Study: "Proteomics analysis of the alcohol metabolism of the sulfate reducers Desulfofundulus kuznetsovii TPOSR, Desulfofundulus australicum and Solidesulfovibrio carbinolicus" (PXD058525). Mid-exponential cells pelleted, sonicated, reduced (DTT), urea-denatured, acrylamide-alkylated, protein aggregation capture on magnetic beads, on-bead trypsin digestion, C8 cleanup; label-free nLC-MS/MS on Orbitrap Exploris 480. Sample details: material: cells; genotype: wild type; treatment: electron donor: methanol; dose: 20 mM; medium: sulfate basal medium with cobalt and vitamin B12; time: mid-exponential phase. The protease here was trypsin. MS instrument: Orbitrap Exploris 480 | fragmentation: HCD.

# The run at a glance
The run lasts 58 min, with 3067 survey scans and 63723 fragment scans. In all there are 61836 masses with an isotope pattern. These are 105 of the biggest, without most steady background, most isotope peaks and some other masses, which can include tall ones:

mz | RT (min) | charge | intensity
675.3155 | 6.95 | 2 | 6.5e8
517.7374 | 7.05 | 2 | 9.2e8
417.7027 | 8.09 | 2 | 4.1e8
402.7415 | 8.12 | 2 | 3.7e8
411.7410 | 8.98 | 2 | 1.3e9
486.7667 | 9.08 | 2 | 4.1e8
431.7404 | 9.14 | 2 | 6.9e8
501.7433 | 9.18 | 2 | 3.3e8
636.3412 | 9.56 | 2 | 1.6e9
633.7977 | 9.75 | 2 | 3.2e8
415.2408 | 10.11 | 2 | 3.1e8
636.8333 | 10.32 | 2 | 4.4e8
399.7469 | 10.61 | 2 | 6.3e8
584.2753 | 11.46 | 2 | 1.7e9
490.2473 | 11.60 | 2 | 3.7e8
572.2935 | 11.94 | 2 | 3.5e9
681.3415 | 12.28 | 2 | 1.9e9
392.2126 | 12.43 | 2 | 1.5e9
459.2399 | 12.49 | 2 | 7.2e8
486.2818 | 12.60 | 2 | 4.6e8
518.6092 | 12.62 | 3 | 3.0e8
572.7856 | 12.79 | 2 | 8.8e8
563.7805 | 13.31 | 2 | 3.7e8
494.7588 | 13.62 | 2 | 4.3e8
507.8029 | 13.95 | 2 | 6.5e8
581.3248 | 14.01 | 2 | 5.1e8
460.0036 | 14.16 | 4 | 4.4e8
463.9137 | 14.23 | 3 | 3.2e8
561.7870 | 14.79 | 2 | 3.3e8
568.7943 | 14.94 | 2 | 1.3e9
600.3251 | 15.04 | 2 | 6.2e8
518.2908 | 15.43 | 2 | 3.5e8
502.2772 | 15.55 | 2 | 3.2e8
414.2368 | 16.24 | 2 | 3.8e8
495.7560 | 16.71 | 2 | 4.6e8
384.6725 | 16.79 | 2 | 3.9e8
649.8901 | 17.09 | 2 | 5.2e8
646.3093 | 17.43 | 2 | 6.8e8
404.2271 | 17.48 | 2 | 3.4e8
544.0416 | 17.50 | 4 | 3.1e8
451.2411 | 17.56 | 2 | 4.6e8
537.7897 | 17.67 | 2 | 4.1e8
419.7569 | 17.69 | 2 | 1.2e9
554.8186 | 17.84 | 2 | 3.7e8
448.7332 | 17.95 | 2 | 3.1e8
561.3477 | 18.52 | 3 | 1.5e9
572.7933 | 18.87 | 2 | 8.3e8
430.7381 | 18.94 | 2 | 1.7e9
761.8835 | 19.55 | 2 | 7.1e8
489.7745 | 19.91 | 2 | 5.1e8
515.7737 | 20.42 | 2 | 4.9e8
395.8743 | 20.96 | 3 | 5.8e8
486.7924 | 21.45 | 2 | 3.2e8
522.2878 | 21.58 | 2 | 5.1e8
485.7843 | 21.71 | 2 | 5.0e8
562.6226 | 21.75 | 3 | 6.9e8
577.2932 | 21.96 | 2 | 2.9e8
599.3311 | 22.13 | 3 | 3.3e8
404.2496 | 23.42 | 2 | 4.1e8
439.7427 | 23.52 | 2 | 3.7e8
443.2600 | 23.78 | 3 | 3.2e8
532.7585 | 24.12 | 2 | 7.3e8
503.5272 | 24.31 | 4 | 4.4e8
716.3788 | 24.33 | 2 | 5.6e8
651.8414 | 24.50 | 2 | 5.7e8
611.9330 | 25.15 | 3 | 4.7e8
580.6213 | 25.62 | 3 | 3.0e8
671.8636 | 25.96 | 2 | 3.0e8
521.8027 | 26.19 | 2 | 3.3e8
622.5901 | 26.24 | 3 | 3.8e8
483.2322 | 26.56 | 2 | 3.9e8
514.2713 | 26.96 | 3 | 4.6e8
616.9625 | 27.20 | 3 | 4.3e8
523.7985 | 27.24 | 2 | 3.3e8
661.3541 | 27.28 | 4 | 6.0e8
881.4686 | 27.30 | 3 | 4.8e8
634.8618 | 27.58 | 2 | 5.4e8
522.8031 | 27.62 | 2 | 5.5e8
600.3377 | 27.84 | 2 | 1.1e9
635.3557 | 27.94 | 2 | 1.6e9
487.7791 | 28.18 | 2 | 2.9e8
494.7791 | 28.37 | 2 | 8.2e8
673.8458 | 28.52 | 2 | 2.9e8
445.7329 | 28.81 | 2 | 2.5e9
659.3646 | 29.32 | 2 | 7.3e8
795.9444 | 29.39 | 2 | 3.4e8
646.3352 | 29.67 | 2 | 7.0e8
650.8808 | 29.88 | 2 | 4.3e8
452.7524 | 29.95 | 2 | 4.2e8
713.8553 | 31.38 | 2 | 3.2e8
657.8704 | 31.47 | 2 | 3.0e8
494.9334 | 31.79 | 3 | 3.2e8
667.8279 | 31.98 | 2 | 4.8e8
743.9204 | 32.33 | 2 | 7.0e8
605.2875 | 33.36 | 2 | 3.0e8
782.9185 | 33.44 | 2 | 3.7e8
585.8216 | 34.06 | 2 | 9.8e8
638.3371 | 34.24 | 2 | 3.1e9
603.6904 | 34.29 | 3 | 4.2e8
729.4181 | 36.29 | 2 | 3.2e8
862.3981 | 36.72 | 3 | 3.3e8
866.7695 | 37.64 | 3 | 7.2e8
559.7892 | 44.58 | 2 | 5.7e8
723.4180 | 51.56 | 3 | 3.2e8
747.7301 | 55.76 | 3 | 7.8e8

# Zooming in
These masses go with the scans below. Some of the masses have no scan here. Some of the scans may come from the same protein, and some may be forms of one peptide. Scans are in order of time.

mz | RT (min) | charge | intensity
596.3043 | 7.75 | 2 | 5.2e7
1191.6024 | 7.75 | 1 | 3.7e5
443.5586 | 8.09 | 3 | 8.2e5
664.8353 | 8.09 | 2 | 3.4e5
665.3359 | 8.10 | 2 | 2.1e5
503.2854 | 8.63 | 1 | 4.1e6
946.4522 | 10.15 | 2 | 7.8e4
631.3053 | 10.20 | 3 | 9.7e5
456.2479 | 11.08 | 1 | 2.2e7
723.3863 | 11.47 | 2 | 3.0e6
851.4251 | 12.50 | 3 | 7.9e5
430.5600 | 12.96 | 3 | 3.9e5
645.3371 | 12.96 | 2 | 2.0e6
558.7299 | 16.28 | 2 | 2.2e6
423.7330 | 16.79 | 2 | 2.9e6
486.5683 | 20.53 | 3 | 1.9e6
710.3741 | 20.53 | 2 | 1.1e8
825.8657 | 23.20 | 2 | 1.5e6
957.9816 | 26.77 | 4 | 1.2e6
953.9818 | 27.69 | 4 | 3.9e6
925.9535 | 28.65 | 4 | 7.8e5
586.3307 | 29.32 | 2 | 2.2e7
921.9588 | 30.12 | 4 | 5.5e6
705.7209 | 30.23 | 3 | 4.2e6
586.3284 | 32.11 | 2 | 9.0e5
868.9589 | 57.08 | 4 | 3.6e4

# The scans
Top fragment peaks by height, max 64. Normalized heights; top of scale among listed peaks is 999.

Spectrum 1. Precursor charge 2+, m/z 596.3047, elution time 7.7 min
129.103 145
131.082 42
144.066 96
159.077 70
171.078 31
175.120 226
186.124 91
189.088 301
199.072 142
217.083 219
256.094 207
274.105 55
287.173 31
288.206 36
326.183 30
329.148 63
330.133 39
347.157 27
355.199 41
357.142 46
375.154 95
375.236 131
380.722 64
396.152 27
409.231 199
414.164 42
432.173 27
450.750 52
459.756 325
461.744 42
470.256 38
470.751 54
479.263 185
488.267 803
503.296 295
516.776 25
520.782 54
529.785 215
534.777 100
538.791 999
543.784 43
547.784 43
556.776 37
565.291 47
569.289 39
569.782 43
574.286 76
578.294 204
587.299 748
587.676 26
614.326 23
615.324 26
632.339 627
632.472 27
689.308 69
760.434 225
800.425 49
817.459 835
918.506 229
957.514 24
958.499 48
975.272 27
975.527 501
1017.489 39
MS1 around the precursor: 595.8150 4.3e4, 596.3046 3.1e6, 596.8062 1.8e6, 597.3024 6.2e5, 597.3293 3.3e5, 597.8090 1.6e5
Candidate: DTGTGKEQSIR
Probability correct: 0.99
Fragment matches:
129.103 145 ?
131.082 42 TG-CO internal
144.066 96 ?
159.077 70 TG internal
171.078 31 ?
175.120 226 y_1
186.124 91 GK internal
189.088 301 a_2
199.072 142 b_2-H2O
217.083 219 b_2
256.094 207 b_3-H2O
274.105 55 b_3
287.173 31 TGK internal
288.206 36 y_2
326.183 30 ?
329.148 63 ?
330.133 39 ?
347.157 27 a_4
355.199 41 ?
357.142 46 b_4-H2O
375.154 95 b_4
375.236 131 y_3
380.722 64 y_6 2+
396.152 27 ?
409.231 199 y_7 2+
414.164 42 b_5-H2O
432.173 27 b_5
450.750 52 y_8-H2O 2+
459.756 325 y_8 2+
461.744 42 ?
470.256 38 ?
470.751 54 ?
479.263 185 y_9-H2O 2+
488.267 803 y_9 2+
503.296 295 y_4
516.776 25 ?
520.782 54 ?
529.785 215 y_10-H2O 2+
534.777 100 ?
538.791 999 y_10 2+
543.784 43 ?
547.784 43 ?
556.776 37 ?
565.291 47 ?
569.289 39 ?
569.782 43 ?
574.286 76 ?
578.294 204 ?
587.299 748 parent-H2O 2+
587.676 26 ?
614.326 23 y_5-H2O
615.324 26 ?
632.339 627 y_5
632.472 27 ?
689.308 69 b_7
760.434 225 y_6
800.425 49 y_7-NH3
817.459 835 y_7
918.506 229 y_8
957.514 24 y_9-H2O
958.499 48 y_9-NH3
975.272 27 ?
975.527 501 y_9
1017.489 39 b_10

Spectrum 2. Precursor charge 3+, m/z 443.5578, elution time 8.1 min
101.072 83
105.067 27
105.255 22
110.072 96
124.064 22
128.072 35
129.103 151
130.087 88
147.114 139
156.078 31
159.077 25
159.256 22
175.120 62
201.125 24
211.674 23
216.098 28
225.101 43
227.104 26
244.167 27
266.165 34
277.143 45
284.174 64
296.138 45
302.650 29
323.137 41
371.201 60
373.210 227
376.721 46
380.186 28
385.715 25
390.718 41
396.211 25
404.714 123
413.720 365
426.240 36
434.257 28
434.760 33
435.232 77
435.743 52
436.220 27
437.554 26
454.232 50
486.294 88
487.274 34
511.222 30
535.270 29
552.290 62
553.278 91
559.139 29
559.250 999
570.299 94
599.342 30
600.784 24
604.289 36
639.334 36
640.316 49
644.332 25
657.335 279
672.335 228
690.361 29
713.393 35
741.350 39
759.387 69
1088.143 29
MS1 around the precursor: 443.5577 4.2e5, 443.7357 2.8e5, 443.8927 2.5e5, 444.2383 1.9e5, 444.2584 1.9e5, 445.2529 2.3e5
Candidate: RATDDLSQASHK
Probability correct: 0.99
Fragment matches:
101.072 83 Q immonium
105.067 27 ?
105.255 22 ?
110.072 96 H immonium
124.064 22 ?
128.072 35 ?
129.103 151 y_1-H2O
130.087 88 y_1-NH3
147.114 139 y_1
156.078 31 ?
159.077 25 AS internal
159.256 22 ?
175.120 62 ?
201.125 24 LS internal
211.674 23 ?
216.098 28 SQ internal
225.101 43 SH internal
227.104 26 ?
244.167 27 ?
266.165 34 y_2-H2O
277.143 45 y_5-NH3 2+
284.174 64 y_2
296.138 45 ASH internal
302.650 29 ?
323.137 41 ?
371.201 60 y_3
373.210 227 ?
376.721 46 ?
380.186 28 b_7 2+
385.715 25 y_7 2+
390.718 41 ?
396.211 25 ?
404.714 123 ?
413.720 365 ?
426.240 36 ?
434.257 28 ?
434.760 33 ?
435.232 77 ?
435.743 52 ?
436.220 27 ?
437.554 26 parent-H2O 3+
454.232 50 ?
486.294 88 ?
487.274 34 ?
511.222 30 ?
535.270 29 ?
552.290 62 y_5-H2O
553.278 91 y_5-NH3
559.139 29 ?
559.250 999 b_5
570.299 94 y_5
599.342 30 ?
600.784 24 ?
604.289 36 ?
639.334 36 y_6-H2O
640.316 49 y_6-NH3
644.332 25 ?
657.335 279 y_6
672.335 228 b_6
690.361 29 ?
713.393 35 ?
741.350 39 b_7-H2O
759.387 69 ?
1088.143 29 ?

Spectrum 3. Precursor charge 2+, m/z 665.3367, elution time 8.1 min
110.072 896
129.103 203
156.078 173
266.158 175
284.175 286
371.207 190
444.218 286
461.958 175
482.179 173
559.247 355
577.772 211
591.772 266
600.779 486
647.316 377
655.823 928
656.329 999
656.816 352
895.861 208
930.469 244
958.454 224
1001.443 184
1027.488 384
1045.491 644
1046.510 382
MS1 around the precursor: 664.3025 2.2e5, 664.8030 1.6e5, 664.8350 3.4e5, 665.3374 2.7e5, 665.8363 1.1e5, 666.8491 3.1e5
Candidate: RATDDLSQASHK at M+1
Probability correct: 0.90
Fragment matches:
110.072 896 H immonium
129.103 203 y_1-H2O
156.078 173 ?
266.158 175 ?
284.175 286 y_2
371.207 190 y_3
444.218 286 b_4
461.958 175 ?
482.179 173 ?
559.247 355 b_5
577.772 211 y_11-H2O 2+
591.772 266 b_11 2+
600.779 486 ?
647.316 377 ?
655.823 928 parent-H2O 2+
656.329 999 parent-NH3 2+
656.816 352 ?
895.861 208 ?
930.469 244 a_9
958.454 224 b_9
1001.443 184 ?
1027.488 384 b_10-H2O
1045.491 644 b_10
1046.510 382 ?

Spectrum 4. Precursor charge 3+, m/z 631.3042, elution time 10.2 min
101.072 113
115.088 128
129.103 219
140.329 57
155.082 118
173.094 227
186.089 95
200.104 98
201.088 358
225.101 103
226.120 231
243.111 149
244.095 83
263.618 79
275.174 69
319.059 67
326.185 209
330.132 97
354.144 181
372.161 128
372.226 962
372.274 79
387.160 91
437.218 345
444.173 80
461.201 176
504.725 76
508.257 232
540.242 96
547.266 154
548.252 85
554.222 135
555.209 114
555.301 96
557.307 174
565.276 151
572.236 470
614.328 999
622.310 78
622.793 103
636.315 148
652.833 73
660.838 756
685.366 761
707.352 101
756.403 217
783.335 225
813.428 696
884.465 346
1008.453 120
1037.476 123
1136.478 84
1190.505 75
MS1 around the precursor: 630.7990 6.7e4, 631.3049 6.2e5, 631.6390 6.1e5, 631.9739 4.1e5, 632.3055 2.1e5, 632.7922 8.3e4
Candidate: AEEGGQPGGPQAGAAGGQPGAK
Probability correct: 0.99
Fragment matches:
101.072 113 Q immonium
115.088 128 ?
129.103 219 y_1-H2O
140.329 57 ?
155.082 118 PG internal
173.094 227 a_2
186.089 95 GQ internal
200.104 98 QA internal
201.088 358 b_2
225.101 103 ?
226.120 231 QP internal
243.111 149 GGQ internal
244.095 83 EGG internal
263.618 79 ?
275.174 69 y_3
319.059 67 ?
326.185 209 ?
330.132 97 b_3
354.144 181 ?
372.161 128 ?
372.226 962 y_4
372.274 79 ?
387.160 91 ?
437.218 345 PGGPQ internal
444.173 80 b_5
461.201 176 ?
504.725 76 ?
508.257 232 PGGPQA internal
540.242 96 ?
547.266 154 ?
548.252 85 ?
554.222 135 b_6-H2O
555.209 114 b_6-NH3
555.301 96 ?
557.307 174 y_6
565.276 151 ?
572.236 470 b_6
614.328 999 y_7
622.310 78 ?
622.793 103 ?
636.315 148 ?
652.833 73 ?
660.838 756 y_16 2+
685.366 761 y_8
707.352 101 ?
756.403 217 y_9
783.335 225 b_9
813.428 696 y_10
884.465 346 y_11
1008.453 120 b_11
1037.476 123 ?
1136.478 84 ?
1190.505 75 b_14-NH3

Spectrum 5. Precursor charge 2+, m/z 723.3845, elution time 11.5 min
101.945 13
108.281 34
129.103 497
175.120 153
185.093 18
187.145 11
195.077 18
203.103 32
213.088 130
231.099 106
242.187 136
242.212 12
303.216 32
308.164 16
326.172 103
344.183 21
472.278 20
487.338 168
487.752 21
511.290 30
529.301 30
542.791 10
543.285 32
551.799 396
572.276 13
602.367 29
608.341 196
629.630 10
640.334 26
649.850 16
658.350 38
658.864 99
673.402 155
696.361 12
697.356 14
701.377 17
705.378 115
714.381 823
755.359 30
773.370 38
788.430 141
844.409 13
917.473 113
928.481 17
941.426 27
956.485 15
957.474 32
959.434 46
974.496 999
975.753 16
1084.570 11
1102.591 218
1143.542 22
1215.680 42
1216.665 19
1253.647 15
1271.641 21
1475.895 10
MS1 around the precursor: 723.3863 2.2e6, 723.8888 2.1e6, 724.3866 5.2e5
Candidate: ETLKGEDADAIKR
Probability correct: 0.99
Fragment matches:
101.945 13 ?
108.281 34 ?
129.103 497 ?
175.120 153 y_1
185.093 18 ?
187.145 11 ?
195.077 18 ?
203.103 32 a_2
213.088 130 b_2-H2O
231.099 106 b_2
242.187 136 LK internal
242.212 12 ?
303.216 32 y_2
308.164 16 ?
326.172 103 b_3-H2O
344.183 21 b_3
472.278 20 b_4
487.338 168 y_4
487.752 21 y_9 2+
511.290 30 b_5-H2O
529.301 30 b_5
542.791 10 y_10-H2O 2+
543.285 32 y_10-NH3 2+
551.799 396 y_10 2+
572.276 13 ?
602.367 29 y_5
608.341 196 y_11 2+
629.630 10 ?
640.334 26 b_6-H2O
649.850 16 ?
658.350 38 b_6
658.864 99 y_12 2+
673.402 155 y_6
696.361 12 ?
697.356 14 ?
701.377 17 ?
705.378 115 ?
714.381 823 parent-H2O 2+
755.359 30 b_7-H2O
773.370 38 b_7
788.430 141 y_7
844.409 13 b_8
917.473 113 y_8
928.481 17 ?
941.426 27 b_9-H2O
956.485 15 y_9-H2O
957.474 32 y_9-NH3
959.434 46 b_9
974.496 999 y_9
975.753 16 ?
1084.570 11 y_10-H2O
1102.591 218 y_10
1143.542 22 ?
1215.680 42 y_11
1216.665 19 ?
1253.647 15 b_12-H2O
1271.641 21 ?
1475.895 10 ?

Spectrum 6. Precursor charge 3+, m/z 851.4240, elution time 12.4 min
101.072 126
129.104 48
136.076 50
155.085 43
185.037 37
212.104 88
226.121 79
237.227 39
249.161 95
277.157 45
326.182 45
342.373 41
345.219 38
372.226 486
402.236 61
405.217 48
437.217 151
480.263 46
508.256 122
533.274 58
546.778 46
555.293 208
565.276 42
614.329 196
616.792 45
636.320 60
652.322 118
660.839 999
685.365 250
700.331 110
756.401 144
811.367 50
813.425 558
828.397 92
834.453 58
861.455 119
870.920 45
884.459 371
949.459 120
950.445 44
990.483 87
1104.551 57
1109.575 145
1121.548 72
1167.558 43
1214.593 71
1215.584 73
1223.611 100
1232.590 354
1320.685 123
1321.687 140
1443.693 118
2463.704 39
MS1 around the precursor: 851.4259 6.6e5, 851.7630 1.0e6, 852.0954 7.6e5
Compared with scan 4, this peptide measures about 660.36 Da heavier. Shared peaks include that scan's y_4, y_7, y_8, y_9, y_10, y_11 and y_16 2+. Moved by the same mass: that scan's b_2 to 861.455 (b_7 here), b_3 to 990.483 (b_8 here), b_5 to 1104.551 (b_10 here), b_6 to 1232.590 (b_11 here), b_9 to 1443.693 (b_14 here).
Candidate: LYQQKAEEGGQPGGPQAGAAGGQPGAK
Probability correct: 0.99
Fragment matches:
101.072 126 Q immonium
129.104 48 y_1-H2O
136.076 50 Y immonium
155.085 43 ?
185.037 37 ?
212.104 88 PGG internal
226.121 79 QP internal
237.227 39 ?
249.161 95 a_2
277.157 45 b_2
326.182 45 ?
342.373 41 ?
345.219 38 ?
372.226 486 y_4
402.236 61 ?
405.217 48 b_3
437.217 151 PGGPQ internal
480.263 46 ?
508.256 122 PGGPQA internal
533.274 58 b_4
546.778 46 y_13-NH3 2+
555.293 208 y_13 2+
565.276 42 ?
614.329 196 y_7
616.792 45 b_11 2+
636.320 60 ?
652.322 118 y_16-NH3 2+
660.839 999 y_16 2+
685.365 250 y_8
700.331 110 ?
756.401 144 y_9
811.367 50 ?
813.425 558 y_10
828.397 92 ?
834.453 58 ?
861.455 119 b_7
870.920 45 ?
884.459 371 y_11
949.459 120 ?
950.445 44 ?
990.483 87 b_8
1104.551 57 b_10
1109.575 145 y_13
1121.548 72 ?
1167.558 43 ?
1214.593 71 b_11-H2O
1215.584 73 b_11-NH3
1223.611 100 y_15
1232.590 354 b_11
1320.685 123 y_16
1321.687 140 y_16 M+1
1443.693 118 b_14
2463.704 39 ?

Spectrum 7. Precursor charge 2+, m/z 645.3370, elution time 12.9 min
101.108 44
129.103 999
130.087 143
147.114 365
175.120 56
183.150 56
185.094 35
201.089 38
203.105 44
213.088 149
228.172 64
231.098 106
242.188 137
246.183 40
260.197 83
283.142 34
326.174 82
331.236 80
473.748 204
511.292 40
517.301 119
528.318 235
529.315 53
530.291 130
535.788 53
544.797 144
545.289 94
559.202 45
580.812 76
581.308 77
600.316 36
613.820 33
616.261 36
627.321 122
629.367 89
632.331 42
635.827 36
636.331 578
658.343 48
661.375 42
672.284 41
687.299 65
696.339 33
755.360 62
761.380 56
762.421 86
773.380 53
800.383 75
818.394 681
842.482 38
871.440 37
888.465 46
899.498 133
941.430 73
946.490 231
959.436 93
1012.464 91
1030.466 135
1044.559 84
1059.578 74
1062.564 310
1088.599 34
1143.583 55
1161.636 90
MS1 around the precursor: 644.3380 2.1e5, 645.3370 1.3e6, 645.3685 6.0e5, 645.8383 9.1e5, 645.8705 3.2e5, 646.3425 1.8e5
Against scan 5, the neutral mass is about 156.10 Da lighter. Shared peaks include that scan's b_2, b_6, b_7 and b_9. Moved by the same mass: scan 5's y_4 to 331.236 (y_3 here), y_6 to 517.301 (y_5 here), y_7 to 632.331 (y_6 here), y_8 to 761.380 (y_7 here), y_9 to 818.394 (y_8 here).
Candidate: ETLKGEDADAIK
Probability correct: 0.99
Fragment matches:
101.108 44 K immonium
129.103 999 y_1-H2O
130.087 143 y_1-NH3
147.114 365 y_1
175.120 56 ?
183.150 56 ?
185.094 35 ?
201.089 38 ?
203.105 44 a_2
213.088 149 b_2-H2O
228.172 64 ?
231.098 106 b_2
242.188 137 y_2-H2O
246.183 40 ?
260.197 83 y_2
283.142 34 ?
326.174 82 b_3-H2O
331.236 80 y_3
473.748 204 y_9 2+
511.292 40 b_5-H2O
517.301 119 y_5
528.318 235 ?
529.315 53 ?
530.291 130 y_10 2+
535.788 53 ?
544.797 144 ?
545.289 94 ?
559.202 45 ?
580.812 76 y_11 2+
581.308 77 y_11 2+ M+1
600.316 36 ?
613.820 33 ?
616.261 36 ?
627.321 122 ?
629.367 89 ?
632.331 42 y_6
635.827 36 ?
636.331 578 parent-H2O 2+
658.343 48 b_6
661.375 42 ?
672.284 41 ?
687.299 65 ?
696.339 33 ?
755.360 62 b_7-H2O
761.380 56 y_7
762.421 86 ?
773.380 53 b_7
800.383 75 y_8-H2O
818.394 681 y_8
842.482 38 ?
871.440 37 ?
888.465 46 ?
899.498 133 ?
941.430 73 b_9-H2O
946.490 231 y_9
959.436 93 b_9
1012.464 91 b_10-H2O
1030.466 135 b_10
1044.559 84 ?
1059.578 74 y_10
1062.564 310 ?
1088.599 34 ?
1143.583 55 y_11-NH3
1161.636 90 ?

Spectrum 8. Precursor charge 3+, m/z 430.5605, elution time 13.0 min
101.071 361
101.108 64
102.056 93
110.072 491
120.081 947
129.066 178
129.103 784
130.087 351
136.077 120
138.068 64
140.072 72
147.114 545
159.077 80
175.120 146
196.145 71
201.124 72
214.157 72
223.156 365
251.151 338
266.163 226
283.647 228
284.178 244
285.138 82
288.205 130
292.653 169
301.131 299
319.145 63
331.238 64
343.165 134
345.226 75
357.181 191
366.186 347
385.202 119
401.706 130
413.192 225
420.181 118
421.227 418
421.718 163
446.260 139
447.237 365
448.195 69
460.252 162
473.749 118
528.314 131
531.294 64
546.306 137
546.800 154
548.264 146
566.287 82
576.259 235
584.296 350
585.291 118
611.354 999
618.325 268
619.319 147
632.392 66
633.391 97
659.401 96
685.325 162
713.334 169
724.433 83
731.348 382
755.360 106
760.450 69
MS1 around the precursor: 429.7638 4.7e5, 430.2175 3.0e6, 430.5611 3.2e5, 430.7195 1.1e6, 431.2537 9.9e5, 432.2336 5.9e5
The same neutral mass as scan 7, at another charge and at about the same time. Recurring here: that scan's y_1, y_3 and y_9 2+.
Candidate: ETLKGEDADAIK
Probability correct: 0.90
Fragment matches:
101.071 361 ?
101.108 64 K immonium
102.056 93 a_1
110.072 491 ?
120.081 947 ?
129.066 178 ?
129.103 784 y_1-H2O
130.087 351 y_1-NH3
136.077 120 ?
138.068 64 ?
140.072 72 ?
147.114 545 y_1
159.077 80 ?
175.120 146 ?
196.145 71 ?
201.124 72 ?
214.157 72 ?
223.156 365 ?
251.151 338 ?
266.163 226 ?
283.647 228 ?
284.178 244 ?
285.138 82 ?
288.205 130 ?
292.653 169 ?
301.131 299 ?
319.145 63 ?
331.238 64 y_3
343.165 134 ?
345.226 75 ?
357.181 191 ?
366.186 347 ?
385.202 119 ?
401.706 130 ?
413.192 225 ?
420.181 118 ?
421.227 418 ?
421.718 163 ?
446.260 139 y_4
447.237 365 ?
448.195 69 ?
460.252 162 ?
473.749 118 y_9 2+
528.314 131 ?
531.294 64 ?
546.306 137 ?
546.800 154 ?
548.264 146 ?
566.287 82 ?
576.259 235 ?
584.296 350 ?
585.291 118 ?
611.354 999 ?
618.325 268 ?
619.319 147 ?
632.392 66 ?
633.391 97 ?
659.401 96 ?
685.325 162 ?
713.334 169 ?
724.433 83 ?
731.348 382 ?
755.360 106 b_7-H2O
760.450 69 ?

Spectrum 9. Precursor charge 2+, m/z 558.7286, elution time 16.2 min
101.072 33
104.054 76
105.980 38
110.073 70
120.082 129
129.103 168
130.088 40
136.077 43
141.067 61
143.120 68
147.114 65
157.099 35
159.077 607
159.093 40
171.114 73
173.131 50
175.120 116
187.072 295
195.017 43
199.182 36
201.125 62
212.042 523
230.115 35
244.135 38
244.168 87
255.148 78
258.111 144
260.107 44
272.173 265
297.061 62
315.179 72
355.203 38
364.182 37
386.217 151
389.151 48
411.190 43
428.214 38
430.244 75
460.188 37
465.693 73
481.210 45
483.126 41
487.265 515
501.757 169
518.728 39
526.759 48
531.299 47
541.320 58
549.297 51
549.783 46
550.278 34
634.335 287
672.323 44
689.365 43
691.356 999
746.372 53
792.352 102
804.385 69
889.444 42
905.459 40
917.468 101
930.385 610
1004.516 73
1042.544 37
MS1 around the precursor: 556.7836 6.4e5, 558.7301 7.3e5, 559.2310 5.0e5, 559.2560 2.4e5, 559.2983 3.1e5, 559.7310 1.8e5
Candidate: no confident match

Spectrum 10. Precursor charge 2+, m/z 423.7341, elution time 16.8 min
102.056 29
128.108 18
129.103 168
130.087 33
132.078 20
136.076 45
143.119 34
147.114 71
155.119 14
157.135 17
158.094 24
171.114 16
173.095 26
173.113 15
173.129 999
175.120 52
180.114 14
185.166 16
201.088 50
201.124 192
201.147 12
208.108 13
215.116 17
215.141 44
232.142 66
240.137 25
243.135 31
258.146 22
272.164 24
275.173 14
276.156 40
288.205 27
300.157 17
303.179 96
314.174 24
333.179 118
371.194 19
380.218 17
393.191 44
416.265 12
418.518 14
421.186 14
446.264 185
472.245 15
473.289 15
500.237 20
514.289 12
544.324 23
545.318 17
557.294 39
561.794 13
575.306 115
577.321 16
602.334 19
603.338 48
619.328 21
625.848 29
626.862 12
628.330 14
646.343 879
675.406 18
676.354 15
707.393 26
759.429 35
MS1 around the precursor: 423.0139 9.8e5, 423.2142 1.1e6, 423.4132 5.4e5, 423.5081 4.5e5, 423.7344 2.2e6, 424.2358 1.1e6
Candidate: SLAELGEK
Probability correct: 0.99
Fragment matches:
102.056 29 E immonium
128.108 18 ?
129.103 168 y_1-H2O
130.087 33 y_1-NH3
132.078 20 ?
136.076 45 ?
143.119 34 LG-CO internal
147.114 71 y_1
155.119 14 ?
157.135 17 ?
158.094 24 ?
171.114 16 LG internal
173.095 26 ?
173.113 15 ?
173.129 999 a_2
175.120 52 ?
180.114 14 ?
185.166 16 ?
201.088 50 AE internal
201.124 192 b_2
201.147 12 ?
208.108 13 ?
215.116 17 ?
215.141 44 EL-CO internal
232.142 66 ?
240.137 25 ?
243.135 31 EL internal
258.146 22 y_2-H2O
272.164 24 b_3
275.173 14 ?
276.156 40 y_2
288.205 27 ?
300.157 17 ELG internal
303.179 96 ?
314.174 24 LAE internal
333.179 118 y_3
371.194 19 AELG internal
380.218 17 y_7 2+
393.191 44 ?
416.265 12 ?
418.518 14 ?
421.186 14 ?
446.264 185 y_4
472.245 15 ?
473.289 15 ?
500.237 20 ?
514.289 12 b_5
544.324 23 ?
545.318 17 ?
557.294 39 y_5-H2O
561.794 13 ?
575.306 115 y_5
577.321 16 ?
602.334 19 ?
603.338 48 ?
619.328 21 ?
625.848 29 ?
626.862 12 ?
628.330 14 y_6-H2O
646.343 879 y_6
675.406 18 ?
676.354 15 ?
707.393 26 ?
759.429 35 y_7

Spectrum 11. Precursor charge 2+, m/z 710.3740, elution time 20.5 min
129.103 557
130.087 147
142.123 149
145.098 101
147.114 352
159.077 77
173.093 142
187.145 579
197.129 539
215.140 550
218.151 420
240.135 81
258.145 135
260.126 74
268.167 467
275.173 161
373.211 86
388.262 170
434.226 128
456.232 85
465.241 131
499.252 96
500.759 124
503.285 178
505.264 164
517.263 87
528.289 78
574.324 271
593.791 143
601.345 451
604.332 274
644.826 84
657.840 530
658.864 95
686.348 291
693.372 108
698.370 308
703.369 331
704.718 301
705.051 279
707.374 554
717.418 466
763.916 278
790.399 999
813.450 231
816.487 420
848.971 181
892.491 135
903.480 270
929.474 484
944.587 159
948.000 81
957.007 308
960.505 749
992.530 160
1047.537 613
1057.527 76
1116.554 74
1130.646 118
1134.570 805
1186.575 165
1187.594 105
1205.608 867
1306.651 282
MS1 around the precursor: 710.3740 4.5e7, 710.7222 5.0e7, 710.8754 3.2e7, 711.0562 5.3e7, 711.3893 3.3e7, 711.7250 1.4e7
Candidate: ITASSGLSEADIQK
Probability correct: 0.99
Fragment matches:
129.103 557 y_1-H2O
130.087 147 y_1-NH3
142.123 149 ?
145.098 101 TA-CO internal
147.114 352 y_1
159.077 77 AS internal
173.093 142 TA internal
187.145 579 a_2
197.129 539 b_2-H2O
215.140 550 b_2
218.151 420 ?
240.135 81 ?
258.145 135 y_2-NH3
260.126 74 TAS internal
268.167 467 b_3-H2O
275.173 161 y_2
373.211 86 b_4
388.262 170 y_3
434.226 128 ?
456.232 85 ?
465.241 131 ?
499.252 96 b_6-H2O
500.759 124 ?
503.285 178 y_4
505.264 164 ?
517.263 87 b_6
528.289 78 ?
574.324 271 y_5
593.791 143 ?
601.345 451 ?
604.332 274 ?
644.826 84 y_13-H2O 2+
657.840 530 ?
658.864 95 ?
686.348 291 ?
693.372 108 ?
698.370 308 ?
703.369 331 y_6
704.718 301 ?
705.051 279 ?
707.374 554 ?
717.418 466 ?
763.916 278 ?
790.399 999 y_7
813.450 231 ?
816.487 420 ?
848.971 181 ?
892.491 135 ?
903.480 270 y_8
929.474 484 ?
944.587 159 ?
948.000 81 ?
957.007 308 ?
960.505 749 y_9
992.530 160 ?
1047.537 613 y_10
1057.527 76 ?
1116.554 74 y_11-H2O
1130.646 118 ?
1134.570 805 y_11
1186.575 165 ?
1187.594 105 y_12-H2O
1205.608 867 y_12
1306.651 282 y_13

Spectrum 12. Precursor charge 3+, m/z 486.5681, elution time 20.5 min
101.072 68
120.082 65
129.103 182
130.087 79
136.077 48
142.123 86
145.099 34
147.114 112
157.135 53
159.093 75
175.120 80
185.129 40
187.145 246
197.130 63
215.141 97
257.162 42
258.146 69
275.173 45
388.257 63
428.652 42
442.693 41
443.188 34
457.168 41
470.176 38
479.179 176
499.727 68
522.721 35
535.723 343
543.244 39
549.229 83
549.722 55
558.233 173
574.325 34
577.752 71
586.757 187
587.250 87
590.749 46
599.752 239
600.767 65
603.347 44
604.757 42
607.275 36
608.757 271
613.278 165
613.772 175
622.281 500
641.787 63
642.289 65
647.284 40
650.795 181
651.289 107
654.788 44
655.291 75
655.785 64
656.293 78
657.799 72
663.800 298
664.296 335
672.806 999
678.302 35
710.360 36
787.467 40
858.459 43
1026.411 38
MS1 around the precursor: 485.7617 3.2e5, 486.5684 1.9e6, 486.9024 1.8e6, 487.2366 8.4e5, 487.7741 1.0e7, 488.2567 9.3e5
Compared with scan 11, this peptide measures about 37.95 Da heavier. Shared peaks include that scan's b_2, y_1, y_2, y_3 and y_5.
Candidate: ITASSGLSEADIQK with a calcium ion in place of two protons (+37.947 Da); the site is not settled
Probability correct: 0.90
Fragment matches:
101.072 68 Q immonium
120.082 65 ?
129.103 182 y_1-H2O
130.087 79 y_1-NH3
136.077 48 ?
142.123 86 ?
145.099 34 ?
147.114 112 y_1
157.135 53 ?
159.093 75 ?
175.120 80 ?
185.129 40 ?
187.145 246 a_2
197.130 63 b_2-H2O
215.141 97 b_2
257.162 42 y_2-H2O
258.146 69 y_2-NH3
275.173 45 y_2
388.257 63 y_3
428.652 42 ?
442.693 41 ?
443.188 34 ?
457.168 41 ?
470.176 38 ?
479.179 176 ?
499.727 68 y_9 2+
522.721 35 ?
535.723 343 ?
543.244 39 y_10 2+
549.229 83 ?
549.722 55 ?
558.233 173 ?
574.325 34 y_5
577.752 71 y_11-H2O 2+
586.757 187 y_11 2+
587.250 87 ?
590.749 46 ?
599.752 239 ?
600.767 65 ?
603.347 44 ?
604.757 42 ?
607.275 36 ?
608.757 271 ?
613.278 165 y_12-H2O 2+
613.772 175 y_12-NH3 2+
622.281 500 y_12 2+
641.787 63 ?
642.289 65 ?
647.284 40 ?
650.795 181 ?
651.289 107 ?
654.788 44 ?
655.291 75 ?
655.785 64 ?
656.293 78 ?
657.799 72 ?
663.800 298 y_13-H2O 2+
664.296 335 y_13-NH3 2+
672.806 999 y_13 2+
678.302 35 ?
710.360 36 ?
787.467 40 ?
858.459 43 ?
1026.411 38 ?

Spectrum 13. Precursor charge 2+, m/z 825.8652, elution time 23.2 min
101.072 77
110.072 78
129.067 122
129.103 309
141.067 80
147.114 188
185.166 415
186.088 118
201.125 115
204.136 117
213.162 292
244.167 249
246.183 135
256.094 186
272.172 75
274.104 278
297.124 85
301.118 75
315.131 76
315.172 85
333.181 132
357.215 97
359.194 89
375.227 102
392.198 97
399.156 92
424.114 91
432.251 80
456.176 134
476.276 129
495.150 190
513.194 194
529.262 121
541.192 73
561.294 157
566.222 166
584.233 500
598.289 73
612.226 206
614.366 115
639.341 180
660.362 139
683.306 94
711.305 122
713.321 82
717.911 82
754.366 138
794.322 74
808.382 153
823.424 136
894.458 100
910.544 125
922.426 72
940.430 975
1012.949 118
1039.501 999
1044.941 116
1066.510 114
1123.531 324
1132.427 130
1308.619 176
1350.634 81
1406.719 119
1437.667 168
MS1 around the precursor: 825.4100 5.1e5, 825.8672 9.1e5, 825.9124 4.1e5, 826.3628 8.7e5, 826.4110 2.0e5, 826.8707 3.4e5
Candidate: AGGDD(-18.01)DVVDADYTEVK
Probability correct: 0.45
Alternative assignments: AGGDDD(-18.01)VVDADYTEVK (0.45)
The site of the modification is ambiguous.
Fragment matches (best match):
101.072 77 a_2
110.072 78 ?
129.067 122 b_2
129.103 309 y_1-H2O
141.067 80 ?
147.114 188 y_1
185.166 415 ?
186.088 118 b_3
201.125 115 ?
204.136 117 ?
213.162 292 ?
244.167 249 ?
246.183 135 y_2
256.094 186 ?
272.172 75 ?
274.104 278 ?
297.124 85 ?
301.118 75 b_4
315.131 76 ?
315.172 85 ?
333.181 132 ?
357.215 97 y_3-H2O
359.194 89 ?
375.227 102 y_3
392.198 97 ?
399.156 92 ?
424.114 91 ?
432.251 80 ?
456.176 134 ?
476.276 129 y_4
495.150 190 b_6-H2O
513.194 194 ?
529.262 121 ?
541.192 73 ?
561.294 157 ?
566.222 166 ?
584.233 500 a_7
598.289 73 ?
612.226 206 b_7
614.366 115 ?
639.341 180 y_5
660.362 139 ?
683.306 94 a_8
711.305 122 b_8
713.321 82 ?
717.911 82 ?
754.366 138 y_6
794.322 74 ?
808.382 153 y_7-NH3
823.424 136 ?
894.458 100 ?
910.544 125 ?
922.426 72 y_8-H2O
940.430 975 y_8
1012.949 118 ?
1039.501 999 y_9
1044.941 116 ?
1066.510 114 ?
1123.531 324 ?
1132.427 130 ?
1308.619 176 ?
1350.634 81 ?
1406.719 119 ?
1437.667 168 ?

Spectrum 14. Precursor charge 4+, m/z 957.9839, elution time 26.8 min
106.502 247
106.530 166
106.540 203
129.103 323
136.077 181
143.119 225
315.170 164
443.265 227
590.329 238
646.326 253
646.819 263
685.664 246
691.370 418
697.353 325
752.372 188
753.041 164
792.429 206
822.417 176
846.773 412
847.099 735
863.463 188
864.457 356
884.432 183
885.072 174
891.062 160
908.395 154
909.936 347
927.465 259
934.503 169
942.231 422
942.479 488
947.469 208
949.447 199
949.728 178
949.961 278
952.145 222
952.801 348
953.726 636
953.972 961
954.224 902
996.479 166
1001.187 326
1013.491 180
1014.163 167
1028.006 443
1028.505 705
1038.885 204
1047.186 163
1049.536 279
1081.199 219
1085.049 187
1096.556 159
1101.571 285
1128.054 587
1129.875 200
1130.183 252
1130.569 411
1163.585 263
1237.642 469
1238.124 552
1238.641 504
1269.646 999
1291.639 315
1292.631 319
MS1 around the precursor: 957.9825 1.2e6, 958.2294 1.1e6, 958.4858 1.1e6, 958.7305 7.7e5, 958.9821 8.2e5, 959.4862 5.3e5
Candidate: KSQVFTTAADNQPSVSIHVLQGERPM(+15.99)ANDNMTLGR
Probability correct: 0.80
Alternative assignments: KSQVFTTAADNQPSVSIHVLQGERPMANDNM(+15.99)TLGR (0.05)
The site of the modification is ambiguous.
Fragment matches (best match):
106.502 247 ?
106.530 166 ?
106.540 203 ?
129.103 323 ?
136.077 181 ?
143.119 225 ?
315.170 164 SQV internal
443.265 227 b_4
590.329 238 b_5
646.326 253 b_12 2+
646.819 263 ?
685.664 246 y_18 3+
691.370 418 b_6
697.353 325 ?
752.372 188 y_20 3+
753.041 164 ?
792.429 206 b_7
822.417 176 b_16-H2O 2+
846.773 412 y_23 3+
847.099 735 ?
863.463 188 b_8
864.457 356 ?
884.432 183 ?
885.072 174 ?
891.062 160 ?
908.395 154 ?
909.936 347 y_16 2+
927.465 259 y_25 3+
934.503 169 b_9
942.231 422 ?
942.479 488 ?
947.469 208 b_18-H2O 2+
949.447 199 ?
949.728 178 ?
949.961 278 ?
952.145 222 ?
952.801 348 ?
953.726 636 parent-NH3 4+
953.972 961 parent-NH3 4+ M+1
954.224 902 parent-NH3 4+ M+2
996.479 166 ?
1001.187 326 ?
1013.491 180 ?
1014.163 167 ?
1028.006 443 y_18 2+
1028.505 705 y_18 2+ M+1
1038.885 204 ?
1047.186 163 ?
1049.536 279 b_10
1081.199 219 ?
1085.049 187 ?
1096.556 159 ?
1101.571 285 ?
1128.054 587 y_20 2+
1129.875 200 ?
1130.183 252 ?
1130.569 411 ?
1163.585 263 b_11
1237.642 469 y_23-CH4SO 2+
1238.124 552 ?
1238.641 504 ?
1269.646 999 y_23 2+
1291.639 315 b_12
1292.631 319 b_12 M+1

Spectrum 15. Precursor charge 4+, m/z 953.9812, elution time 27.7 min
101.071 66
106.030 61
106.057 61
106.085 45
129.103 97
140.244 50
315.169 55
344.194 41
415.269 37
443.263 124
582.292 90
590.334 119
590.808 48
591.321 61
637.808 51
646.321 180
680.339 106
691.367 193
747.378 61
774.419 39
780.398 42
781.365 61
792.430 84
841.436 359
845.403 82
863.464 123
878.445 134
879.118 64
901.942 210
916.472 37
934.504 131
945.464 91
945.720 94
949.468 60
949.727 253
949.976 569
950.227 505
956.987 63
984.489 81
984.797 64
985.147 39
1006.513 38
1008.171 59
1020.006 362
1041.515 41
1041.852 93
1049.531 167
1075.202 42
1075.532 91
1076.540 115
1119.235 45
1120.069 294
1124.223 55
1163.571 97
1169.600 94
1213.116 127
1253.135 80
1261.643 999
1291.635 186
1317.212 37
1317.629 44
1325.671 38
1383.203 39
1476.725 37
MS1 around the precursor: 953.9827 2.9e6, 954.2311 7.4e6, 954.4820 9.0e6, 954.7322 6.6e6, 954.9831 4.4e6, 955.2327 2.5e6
Candidate: KSQVFTTAADNQPSVSIHVLQGERPMANDNMTLGR
Probability correct: 0.99
Fragment matches:
101.071 66 Q immonium
106.030 61 ?
106.057 61 ?
106.085 45 ?
129.103 97 ?
140.244 50 ?
315.169 55 SQV internal
344.194 41 b_3
415.269 37 a_4
443.263 124 b_4
582.292 90 b_11 2+
590.334 119 b_5
590.808 48 ?
591.321 61 ?
637.808 51 b_12-NH3 2+
646.321 180 b_12 2+
680.339 106 y_18 3+
691.367 193 y_6
747.378 61 ?
774.419 39 b_7-H2O
780.398 42 ?
781.365 61 y_14 2+
792.430 84 b_7
841.436 359 y_23 3+
845.403 82 y_15 2+
863.464 123 b_8
878.445 134 ?
879.118 64 ?
901.942 210 y_16 2+
916.472 37 ?
934.504 131 b_9
945.464 91 ?
945.720 94 ?
949.468 60 parent-H2O 4+
949.727 253 parent-NH3 4+
949.976 569 parent-NH3 4+ M+1
950.227 505 parent-NH3 4+ M+2
956.987 63 ?
984.489 81 ?
984.797 64 ?
985.147 39 ?
1006.513 38 ?
1008.171 59 ?
1020.006 362 y_18 2+
1041.515 41 b_29 3+
1041.852 93 b_29 3+ M+1
1049.531 167 b_10
1075.202 42 y_30 3+
1075.532 91 y_30 3+ M+1
1076.540 115 y_19 2+
1119.235 45 ?
1120.069 294 y_20 2+
1124.223 55 y_31 3+
1163.571 97 b_11
1169.600 94 y_21 2+
1213.116 127 y_22 2+
1253.135 80 y_23-NH3 2+
1261.643 999 y_23 2+
1291.635 186 b_12
1317.212 37 ?
1317.629 44 ?
1325.671 38 y_24 2+
1383.203 39 ?
1476.725 37 ?

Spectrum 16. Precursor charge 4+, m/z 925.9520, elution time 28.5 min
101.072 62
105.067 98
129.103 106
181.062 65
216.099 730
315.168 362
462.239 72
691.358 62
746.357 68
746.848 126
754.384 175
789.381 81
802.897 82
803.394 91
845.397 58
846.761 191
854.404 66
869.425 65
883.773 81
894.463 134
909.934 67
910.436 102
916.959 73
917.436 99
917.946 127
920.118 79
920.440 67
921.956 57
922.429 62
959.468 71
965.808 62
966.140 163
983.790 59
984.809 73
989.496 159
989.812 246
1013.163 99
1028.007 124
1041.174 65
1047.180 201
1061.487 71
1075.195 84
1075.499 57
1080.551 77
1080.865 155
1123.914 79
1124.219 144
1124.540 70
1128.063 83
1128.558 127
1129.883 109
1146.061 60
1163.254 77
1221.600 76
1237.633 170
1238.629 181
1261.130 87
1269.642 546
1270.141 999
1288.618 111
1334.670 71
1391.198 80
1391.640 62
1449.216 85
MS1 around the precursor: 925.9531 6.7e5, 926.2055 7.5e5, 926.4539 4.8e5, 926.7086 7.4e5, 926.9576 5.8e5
Candidate: SQVFTTAADNQPSVSIHVLQGERPM(+15.99)ANDNMTLGR
Probability correct: 0.90
Fragment matches:
101.072 62 Q immonium
105.067 98 ?
129.103 106 ?
181.062 65 ?
216.099 730 b_2
315.168 362 b_3
462.239 72 b_4
691.358 62 y_6
746.357 68 ?
746.848 126 ?
754.384 175 ?
789.381 81 b_8-NH3
802.897 82 ?
803.394 91 ?
845.397 58 ?
846.761 191 y_23 3+
854.404 66 ?
869.425 65 ?
883.773 81 ?
894.463 134 ?
909.934 67 y_16 2+
910.436 102 y_16 2+ M+1
916.959 73 ?
917.436 99 ?
917.946 127 ?
920.118 79 ?
920.440 67 y_8
921.956 57 ?
922.429 62 ?
959.468 71 y_17 2+
965.808 62 b_27 3+
966.140 163 b_27 3+ M+1
983.790 59 ?
984.809 73 ?
989.496 159 y_27 3+
989.812 246 ?
1013.163 99 y_28 3+
1028.007 124 y_18 2+
1041.174 65 ?
1047.180 201 ?
1061.487 71 ?
1075.195 84 ?
1075.499 57 ?
1080.551 77 ?
1080.865 155 ?
1123.914 79 ?
1124.219 144 ?
1124.540 70 ?
1128.063 83 y_20 2+
1128.558 127 y_20 2+ M+1
1129.883 109 ?
1146.061 60 ?
1163.254 77 ?
1221.600 76 ?
1237.633 170 y_23-CH4SO 2+
1238.629 181 ?
1261.130 87 y_23-NH3 2+
1269.642 546 y_23 2+
1270.141 999 y_23 2+ M+1
1288.618 111 ?
1334.670 71 ?
1391.198 80 b_26 2+
1391.640 62 y_12
1449.216 85 ?

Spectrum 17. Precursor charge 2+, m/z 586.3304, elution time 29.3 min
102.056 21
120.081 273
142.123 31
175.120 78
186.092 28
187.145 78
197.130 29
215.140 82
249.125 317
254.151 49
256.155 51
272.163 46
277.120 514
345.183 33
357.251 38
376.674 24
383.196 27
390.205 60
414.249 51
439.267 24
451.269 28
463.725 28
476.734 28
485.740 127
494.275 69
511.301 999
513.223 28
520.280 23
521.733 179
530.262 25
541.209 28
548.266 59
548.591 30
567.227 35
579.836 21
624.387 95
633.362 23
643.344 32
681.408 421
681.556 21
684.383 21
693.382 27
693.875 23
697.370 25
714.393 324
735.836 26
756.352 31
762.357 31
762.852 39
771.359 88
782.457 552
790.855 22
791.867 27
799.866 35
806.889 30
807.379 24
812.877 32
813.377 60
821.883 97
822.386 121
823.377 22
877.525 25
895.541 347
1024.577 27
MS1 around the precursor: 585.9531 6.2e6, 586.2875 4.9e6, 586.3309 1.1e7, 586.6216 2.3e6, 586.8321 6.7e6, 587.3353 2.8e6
Candidate: FELTGLPPAAR
Probability correct: 0.99
Fragment matches:
102.056 21 E immonium
120.081 273 F immonium
142.123 31 ?
175.120 78 y_1
186.092 28 ?
187.145 78 LT-CO internal
197.130 29 LT-H2O internal
215.140 82 LT internal
249.125 317 a_2
254.151 49 LTG-H2O internal
256.155 51 y_5 2+
272.163 46 LTG internal
277.120 514 b_2
345.183 33 ?
357.251 38 ?
376.674 24 ?
383.196 27 ?
390.205 60 b_3
414.249 51 y_4
439.267 24 y_9-H2O 2+
451.269 28 ?
463.725 28 ?
476.734 28 ?
485.740 127 ?
494.275 69 y_5-NH3
511.301 999 y_5
513.223 28 ?
520.280 23 ?
521.733 179 ?
530.262 25 b_5-H2O
541.209 28 ?
548.266 59 ?
548.591 30 ?
567.227 35 ?
579.836 21 ?
624.387 95 y_6
633.362 23 ?
643.344 32 b_6-H2O
681.408 421 y_7
681.556 21 ?
684.383 21 ?
693.382 27 ?
693.875 23 ?
697.370 25 ?
714.393 324 ?
735.836 26 ?
756.352 31 ?
762.357 31 ?
762.852 39 ?
771.359 88 ?
782.457 552 y_8
790.855 22 ?
791.867 27 ?
799.866 35 ?
806.889 30 ?
807.379 24 ?
812.877 32 ?
813.377 60 ?
821.883 97 ?
822.386 121 ?
823.377 22 ?
877.525 25 y_9-H2O
895.541 347 y_9
1024.577 27 y_10

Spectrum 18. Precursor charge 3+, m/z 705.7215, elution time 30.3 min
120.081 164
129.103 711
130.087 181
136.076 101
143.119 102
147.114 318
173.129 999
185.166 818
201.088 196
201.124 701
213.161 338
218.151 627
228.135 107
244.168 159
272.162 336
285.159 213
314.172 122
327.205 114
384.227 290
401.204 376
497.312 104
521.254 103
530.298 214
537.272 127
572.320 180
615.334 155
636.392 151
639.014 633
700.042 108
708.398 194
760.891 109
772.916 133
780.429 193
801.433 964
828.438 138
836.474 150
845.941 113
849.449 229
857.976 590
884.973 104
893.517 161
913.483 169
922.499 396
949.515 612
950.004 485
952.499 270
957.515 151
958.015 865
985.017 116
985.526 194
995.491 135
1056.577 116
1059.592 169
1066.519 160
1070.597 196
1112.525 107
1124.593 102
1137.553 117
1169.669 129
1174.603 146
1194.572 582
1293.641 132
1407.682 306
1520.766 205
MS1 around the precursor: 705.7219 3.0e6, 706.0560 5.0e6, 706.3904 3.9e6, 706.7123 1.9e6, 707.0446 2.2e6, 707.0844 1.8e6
Against scan 10, this peptide measures about 1268.69 Da heavier. The peaks in common include scan 10's b_2, b_3 and y_1.
Candidate: SLAELGEKIDGVTRGEIEAK
Probability correct: 0.99
Fragment matches:
120.081 164 ?
129.103 711 y_1-H2O
130.087 181 y_1-NH3
136.076 101 ?
143.119 102 ?
147.114 318 y_1
173.129 999 a_2
185.166 818 ?
201.088 196 AE internal
201.124 701 b_2
213.161 338 ?
218.151 627 y_2
228.135 107 ?
244.168 159 a_3
272.162 336 b_3
285.159 213 ?
314.172 122 LAE internal
327.205 114 ?
384.227 290 ?
401.204 376 b_4
497.312 104 ?
521.254 103 ?
530.298 214 y_10 2+
537.272 127 ?
572.320 180 ?
615.334 155 y_17 3+
636.392 151 ?
639.014 633 y_18 3+
700.042 108 parent-NH3 3+
708.398 194 y_13 2+
760.891 109 ?
772.916 133 y_14 2+
780.429 193 ?
801.433 964 y_15 2+
828.438 138 b_8
836.474 150 ?
845.941 113 ?
849.449 229 y_16-NH3 2+
857.976 590 y_16 2+
884.973 104 b_17 2+
893.517 161 ?
913.483 169 y_17-H2O 2+
922.499 396 y_17 2+
949.515 612 b_18 2+
950.004 485 ?
952.499 270 ?
957.515 151 ?
958.015 865 y_18 2+
985.017 116 b_19 2+
985.526 194 y_9-NH3
995.491 135 ?
1056.577 116 b_10
1059.592 169 y_10
1066.519 160 ?
1070.597 196 ?
1112.525 107 ?
1124.593 102 ?
1137.553 117 ?
1169.669 129 ?
1174.603 146 y_11
1194.572 582 ?
1293.641 132 ?
1407.682 306 ?
1520.766 205 ?
Likely interfering peptide: IVGGVAVINVGAATETEMKEK (3+), giving b_2 213.161, b_4 327.205, b_6 497.312, y_9 1066.519, y_10 1137.553, y_11 1194.572, y_12 1293.641, y_13 1407.682, y_14 1520.766

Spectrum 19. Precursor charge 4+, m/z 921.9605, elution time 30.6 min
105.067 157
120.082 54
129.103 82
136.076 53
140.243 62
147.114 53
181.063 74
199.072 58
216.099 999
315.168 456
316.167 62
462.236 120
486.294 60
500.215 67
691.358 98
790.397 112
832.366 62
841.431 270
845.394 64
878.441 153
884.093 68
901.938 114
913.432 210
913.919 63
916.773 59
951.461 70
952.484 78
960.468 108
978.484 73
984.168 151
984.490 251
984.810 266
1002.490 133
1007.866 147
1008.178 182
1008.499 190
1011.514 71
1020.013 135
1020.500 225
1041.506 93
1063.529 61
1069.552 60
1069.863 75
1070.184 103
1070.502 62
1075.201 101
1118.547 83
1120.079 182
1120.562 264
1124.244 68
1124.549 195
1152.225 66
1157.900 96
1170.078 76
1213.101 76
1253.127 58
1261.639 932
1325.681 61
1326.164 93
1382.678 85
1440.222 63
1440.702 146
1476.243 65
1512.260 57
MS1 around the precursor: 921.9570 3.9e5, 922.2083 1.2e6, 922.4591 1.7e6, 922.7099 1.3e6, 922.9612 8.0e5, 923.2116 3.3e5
Compared with scan 16, this peptide measures about 15.97 Da lighter. The peaks in common include that scan's b_2, b_3, b_4 and y_6. Shifted by that mass, divided by the ion's charge: scan 16's b_27 3+ to 960.468, y_16 2+ to 901.938, y_18 2+ to 1020.013, y_20 2+ to 1120.079, y_23 2+ to 1261.639.
Candidate: SQVFTTAADNQPSVSIHVLQGERPMANDNMTLGR
Probability correct: 0.90
Fragment matches:
105.067 157 ?
120.082 54 F immonium
129.103 82 ?
136.076 53 ?
140.243 62 ?
147.114 53 ?
181.063 74 ?
199.072 58 b_2-NH3
216.099 999 b_2
315.168 456 b_3
316.167 62 ?
462.236 120 b_4
486.294 60 ?
500.215 67 ?
691.358 98 y_6
790.397 112 ?
832.366 62 ?
841.431 270 y_23 3+
845.394 64 y_15 2+
878.441 153 ?
884.093 68 ?
901.938 114 y_16 2+
913.432 210 ?
913.919 63 ?
916.773 59 ?
951.461 70 y_17 2+
952.484 78 ?
960.468 108 b_27 3+
978.484 73 ?
984.168 151 ?
984.490 251 ?
984.810 266 ?
1002.490 133 ?
1007.866 147 ?
1008.178 182 ?
1008.499 190 ?
1011.514 71 ?
1020.013 135 y_18 2+
1020.500 225 ?
1041.506 93 y_29 3+
1063.529 61 ?
1069.552 60 ?
1069.863 75 ?
1070.184 103 ?
1070.502 62 ?
1075.201 101 y_30 3+
1118.547 83 ?
1120.079 182 y_20 2+
1120.562 264 ?
1124.244 68 ?
1124.549 195 ?
1152.225 66 ?
1157.900 96 ?
1170.078 76 ?
1213.101 76 y_22 2+
1253.127 58 y_23-NH3 2+
1261.639 932 y_23 2+
1325.681 61 y_24 2+
1326.164 93 ?
1382.678 85 y_25 2+
1440.222 63 b_27 2+
1440.702 146 ?
1476.243 65 ?
1512.260 57 ?

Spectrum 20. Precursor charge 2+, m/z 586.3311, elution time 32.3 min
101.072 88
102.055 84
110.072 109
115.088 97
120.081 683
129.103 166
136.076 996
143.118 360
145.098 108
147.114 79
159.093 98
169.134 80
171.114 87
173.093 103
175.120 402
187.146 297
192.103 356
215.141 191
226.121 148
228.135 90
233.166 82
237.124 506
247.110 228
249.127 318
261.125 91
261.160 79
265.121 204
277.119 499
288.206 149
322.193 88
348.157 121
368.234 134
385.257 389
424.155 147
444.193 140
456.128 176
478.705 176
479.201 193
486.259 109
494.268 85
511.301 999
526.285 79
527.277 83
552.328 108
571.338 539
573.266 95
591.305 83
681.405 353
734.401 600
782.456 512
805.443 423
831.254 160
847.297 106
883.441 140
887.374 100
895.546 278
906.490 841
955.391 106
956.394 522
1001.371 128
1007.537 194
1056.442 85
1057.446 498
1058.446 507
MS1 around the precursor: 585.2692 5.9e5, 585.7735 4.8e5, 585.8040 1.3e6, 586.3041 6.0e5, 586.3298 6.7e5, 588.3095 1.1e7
Same precursor as scan 17, but 3 min later. Shared peaks include that scan's b_2, y_1, y_5, y_7, y_8 and y_9.
Candidate: FELTGLPPAAR
Probability correct: 0.99
Fragment matches:
101.072 88 ?
102.055 84 E immonium
110.072 109 ?
115.088 97 ?
120.081 683 F immonium
129.103 166 ?
136.076 996 ?
143.118 360 ?
145.098 108 ?
147.114 79 ?
159.093 98 ?
169.134 80 ?
171.114 87 ?
173.093 103 ?
175.120 402 y_1
187.146 297 ?
192.103 356 ?
215.141 191 ?
226.121 148 ?
228.135 90 ?
233.166 82 ?
237.124 506 ?
247.110 228 ?
249.127 318 a_2
261.125 91 ?
261.160 79 ?
265.121 204 ?
277.119 499 b_2
288.206 149 ?
322.193 88 ?
348.157 121 ?
368.234 134 ?
385.257 389 ?
424.155 147 ?
444.193 140 ?
456.128 176 ?
478.705 176 ?
479.201 193 ?
486.259 109 ?
494.268 85 y_5-NH3
511.301 999 y_5
526.285 79 ?
527.277 83 ?
552.328 108 ?
571.338 539 ?
573.266 95 ?
591.305 83 ?
681.405 353 y_7
734.401 600 ?
782.456 512 y_8
805.443 423 ?
831.254 160 ?
847.297 106 ?
883.441 140 ?
887.374 100 ?
895.546 278 y_9
906.490 841 ?
955.391 106 ?
956.394 522 ?
1001.371 128 ?
1007.537 194 ?
1056.442 85 ?
1057.446 498 ?
1058.446 507 ?
Likely interfering peptide: YTTAYWPLR (2+), giving b_2 265.121, y_2 288.206, y_3 385.257, y_4 571.338, y_5 734.401, y_6 805.443, y_7 906.490, y_8 1007.537

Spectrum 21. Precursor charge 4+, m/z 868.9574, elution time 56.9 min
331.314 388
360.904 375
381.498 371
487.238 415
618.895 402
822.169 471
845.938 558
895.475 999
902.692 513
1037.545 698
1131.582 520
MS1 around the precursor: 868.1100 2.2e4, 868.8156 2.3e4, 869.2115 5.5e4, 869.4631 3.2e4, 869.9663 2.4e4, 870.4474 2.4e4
Candidate: GIPQIEVTFDIDANGIVNVSAKDTGTGKEQSIR
Probability correct: 0.60
Fragment matches:
331.314 388 ?
360.904 375 ?
381.498 371 ?
487.238 415 ?
618.895 402 ?
822.169 471 ?
845.938 558 y_16 2+
895.475 999 y_17 2+
902.692 513 ?
1037.545 698 y_20 2+
1131.582 520 ?

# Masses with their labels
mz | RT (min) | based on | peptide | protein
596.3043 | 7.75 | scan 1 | DTGTGKEQSIR | dnaK
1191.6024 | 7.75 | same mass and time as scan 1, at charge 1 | DTGTGKEQSIR | dnaK
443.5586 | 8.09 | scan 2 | RATDDLSQASHK | dnaK
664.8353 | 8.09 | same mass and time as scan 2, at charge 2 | RATDDLSQASHK | dnaK
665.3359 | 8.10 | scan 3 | RATDDLSQASHK at M+1 | dnaK
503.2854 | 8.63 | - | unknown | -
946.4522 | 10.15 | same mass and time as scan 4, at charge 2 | AEEGGQPGGPQAGAAGGQPGAK | dnaK
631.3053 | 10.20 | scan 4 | AEEGGQPGGPQAGAAGGQPGAK | dnaK
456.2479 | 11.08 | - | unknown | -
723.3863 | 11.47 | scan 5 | ETLKGEDADAIKR | dnaK
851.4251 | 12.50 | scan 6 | LYQQKAEEGGQPGGPQAGAAGGQPGAK | dnaK
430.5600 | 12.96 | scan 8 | ETLKGEDADAIK | dnaK
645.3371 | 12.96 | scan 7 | ETLKGEDADAIK | dnaK
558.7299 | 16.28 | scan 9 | unknown | -
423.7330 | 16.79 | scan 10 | SLAELGEK | dnaK
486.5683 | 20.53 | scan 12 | ITASSGLSEADIQK and a calcium ion in place of two protons (+37.947 Da), position not fixed by the fragments | dnaK
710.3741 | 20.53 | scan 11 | ITASSGLSEADIQK | dnaK
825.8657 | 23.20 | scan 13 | AGGDD(-18.01)DVVDADYTEVK (site uncertain) | dnaK
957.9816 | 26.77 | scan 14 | KSQVFTTAADNQPSVSIHVLQGERPM(+15.99)ANDNMTLGR (site uncertain) | dnaK
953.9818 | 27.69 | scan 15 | KSQVFTTAADNQPSVSIHVLQGERPMANDNMTLGR | dnaK
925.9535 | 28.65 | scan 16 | SQVFTTAADNQPSVSIHVLQGERPM(+15.99)ANDNMTLGR | dnaK
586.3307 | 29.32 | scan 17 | FELTGLPPAAR | dnaK
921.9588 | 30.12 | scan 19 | SQVFTTAADNQPSVSIHVLQGERPMANDNMTLGR | dnaK
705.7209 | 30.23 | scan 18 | SLAELGEKIDGVTRGEIEAK | dnaK
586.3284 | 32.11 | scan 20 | FELTGLPPAAR | dnaK
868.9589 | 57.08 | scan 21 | GIPQIEVTFDIDANGIVNVSAKDTGTGKEQSIR (uncertain) | dnaK, if the peptide is right

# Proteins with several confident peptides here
- Scans 1, 2, 3, 4, 5, 6, 7, 8, 10, 11, 12, 13, 14, 15, 16, 17, 18, 19 and 20: 13 peptides of Chaperone protein DnaK (dnaK, A0A4P6HJ80, Solidesulfovibrio carbinolicus). These scans cover residues 415-460, 483-507, 542-561, 567-590 and 595-637 of its 637 residues. Scan 21 may belong here too.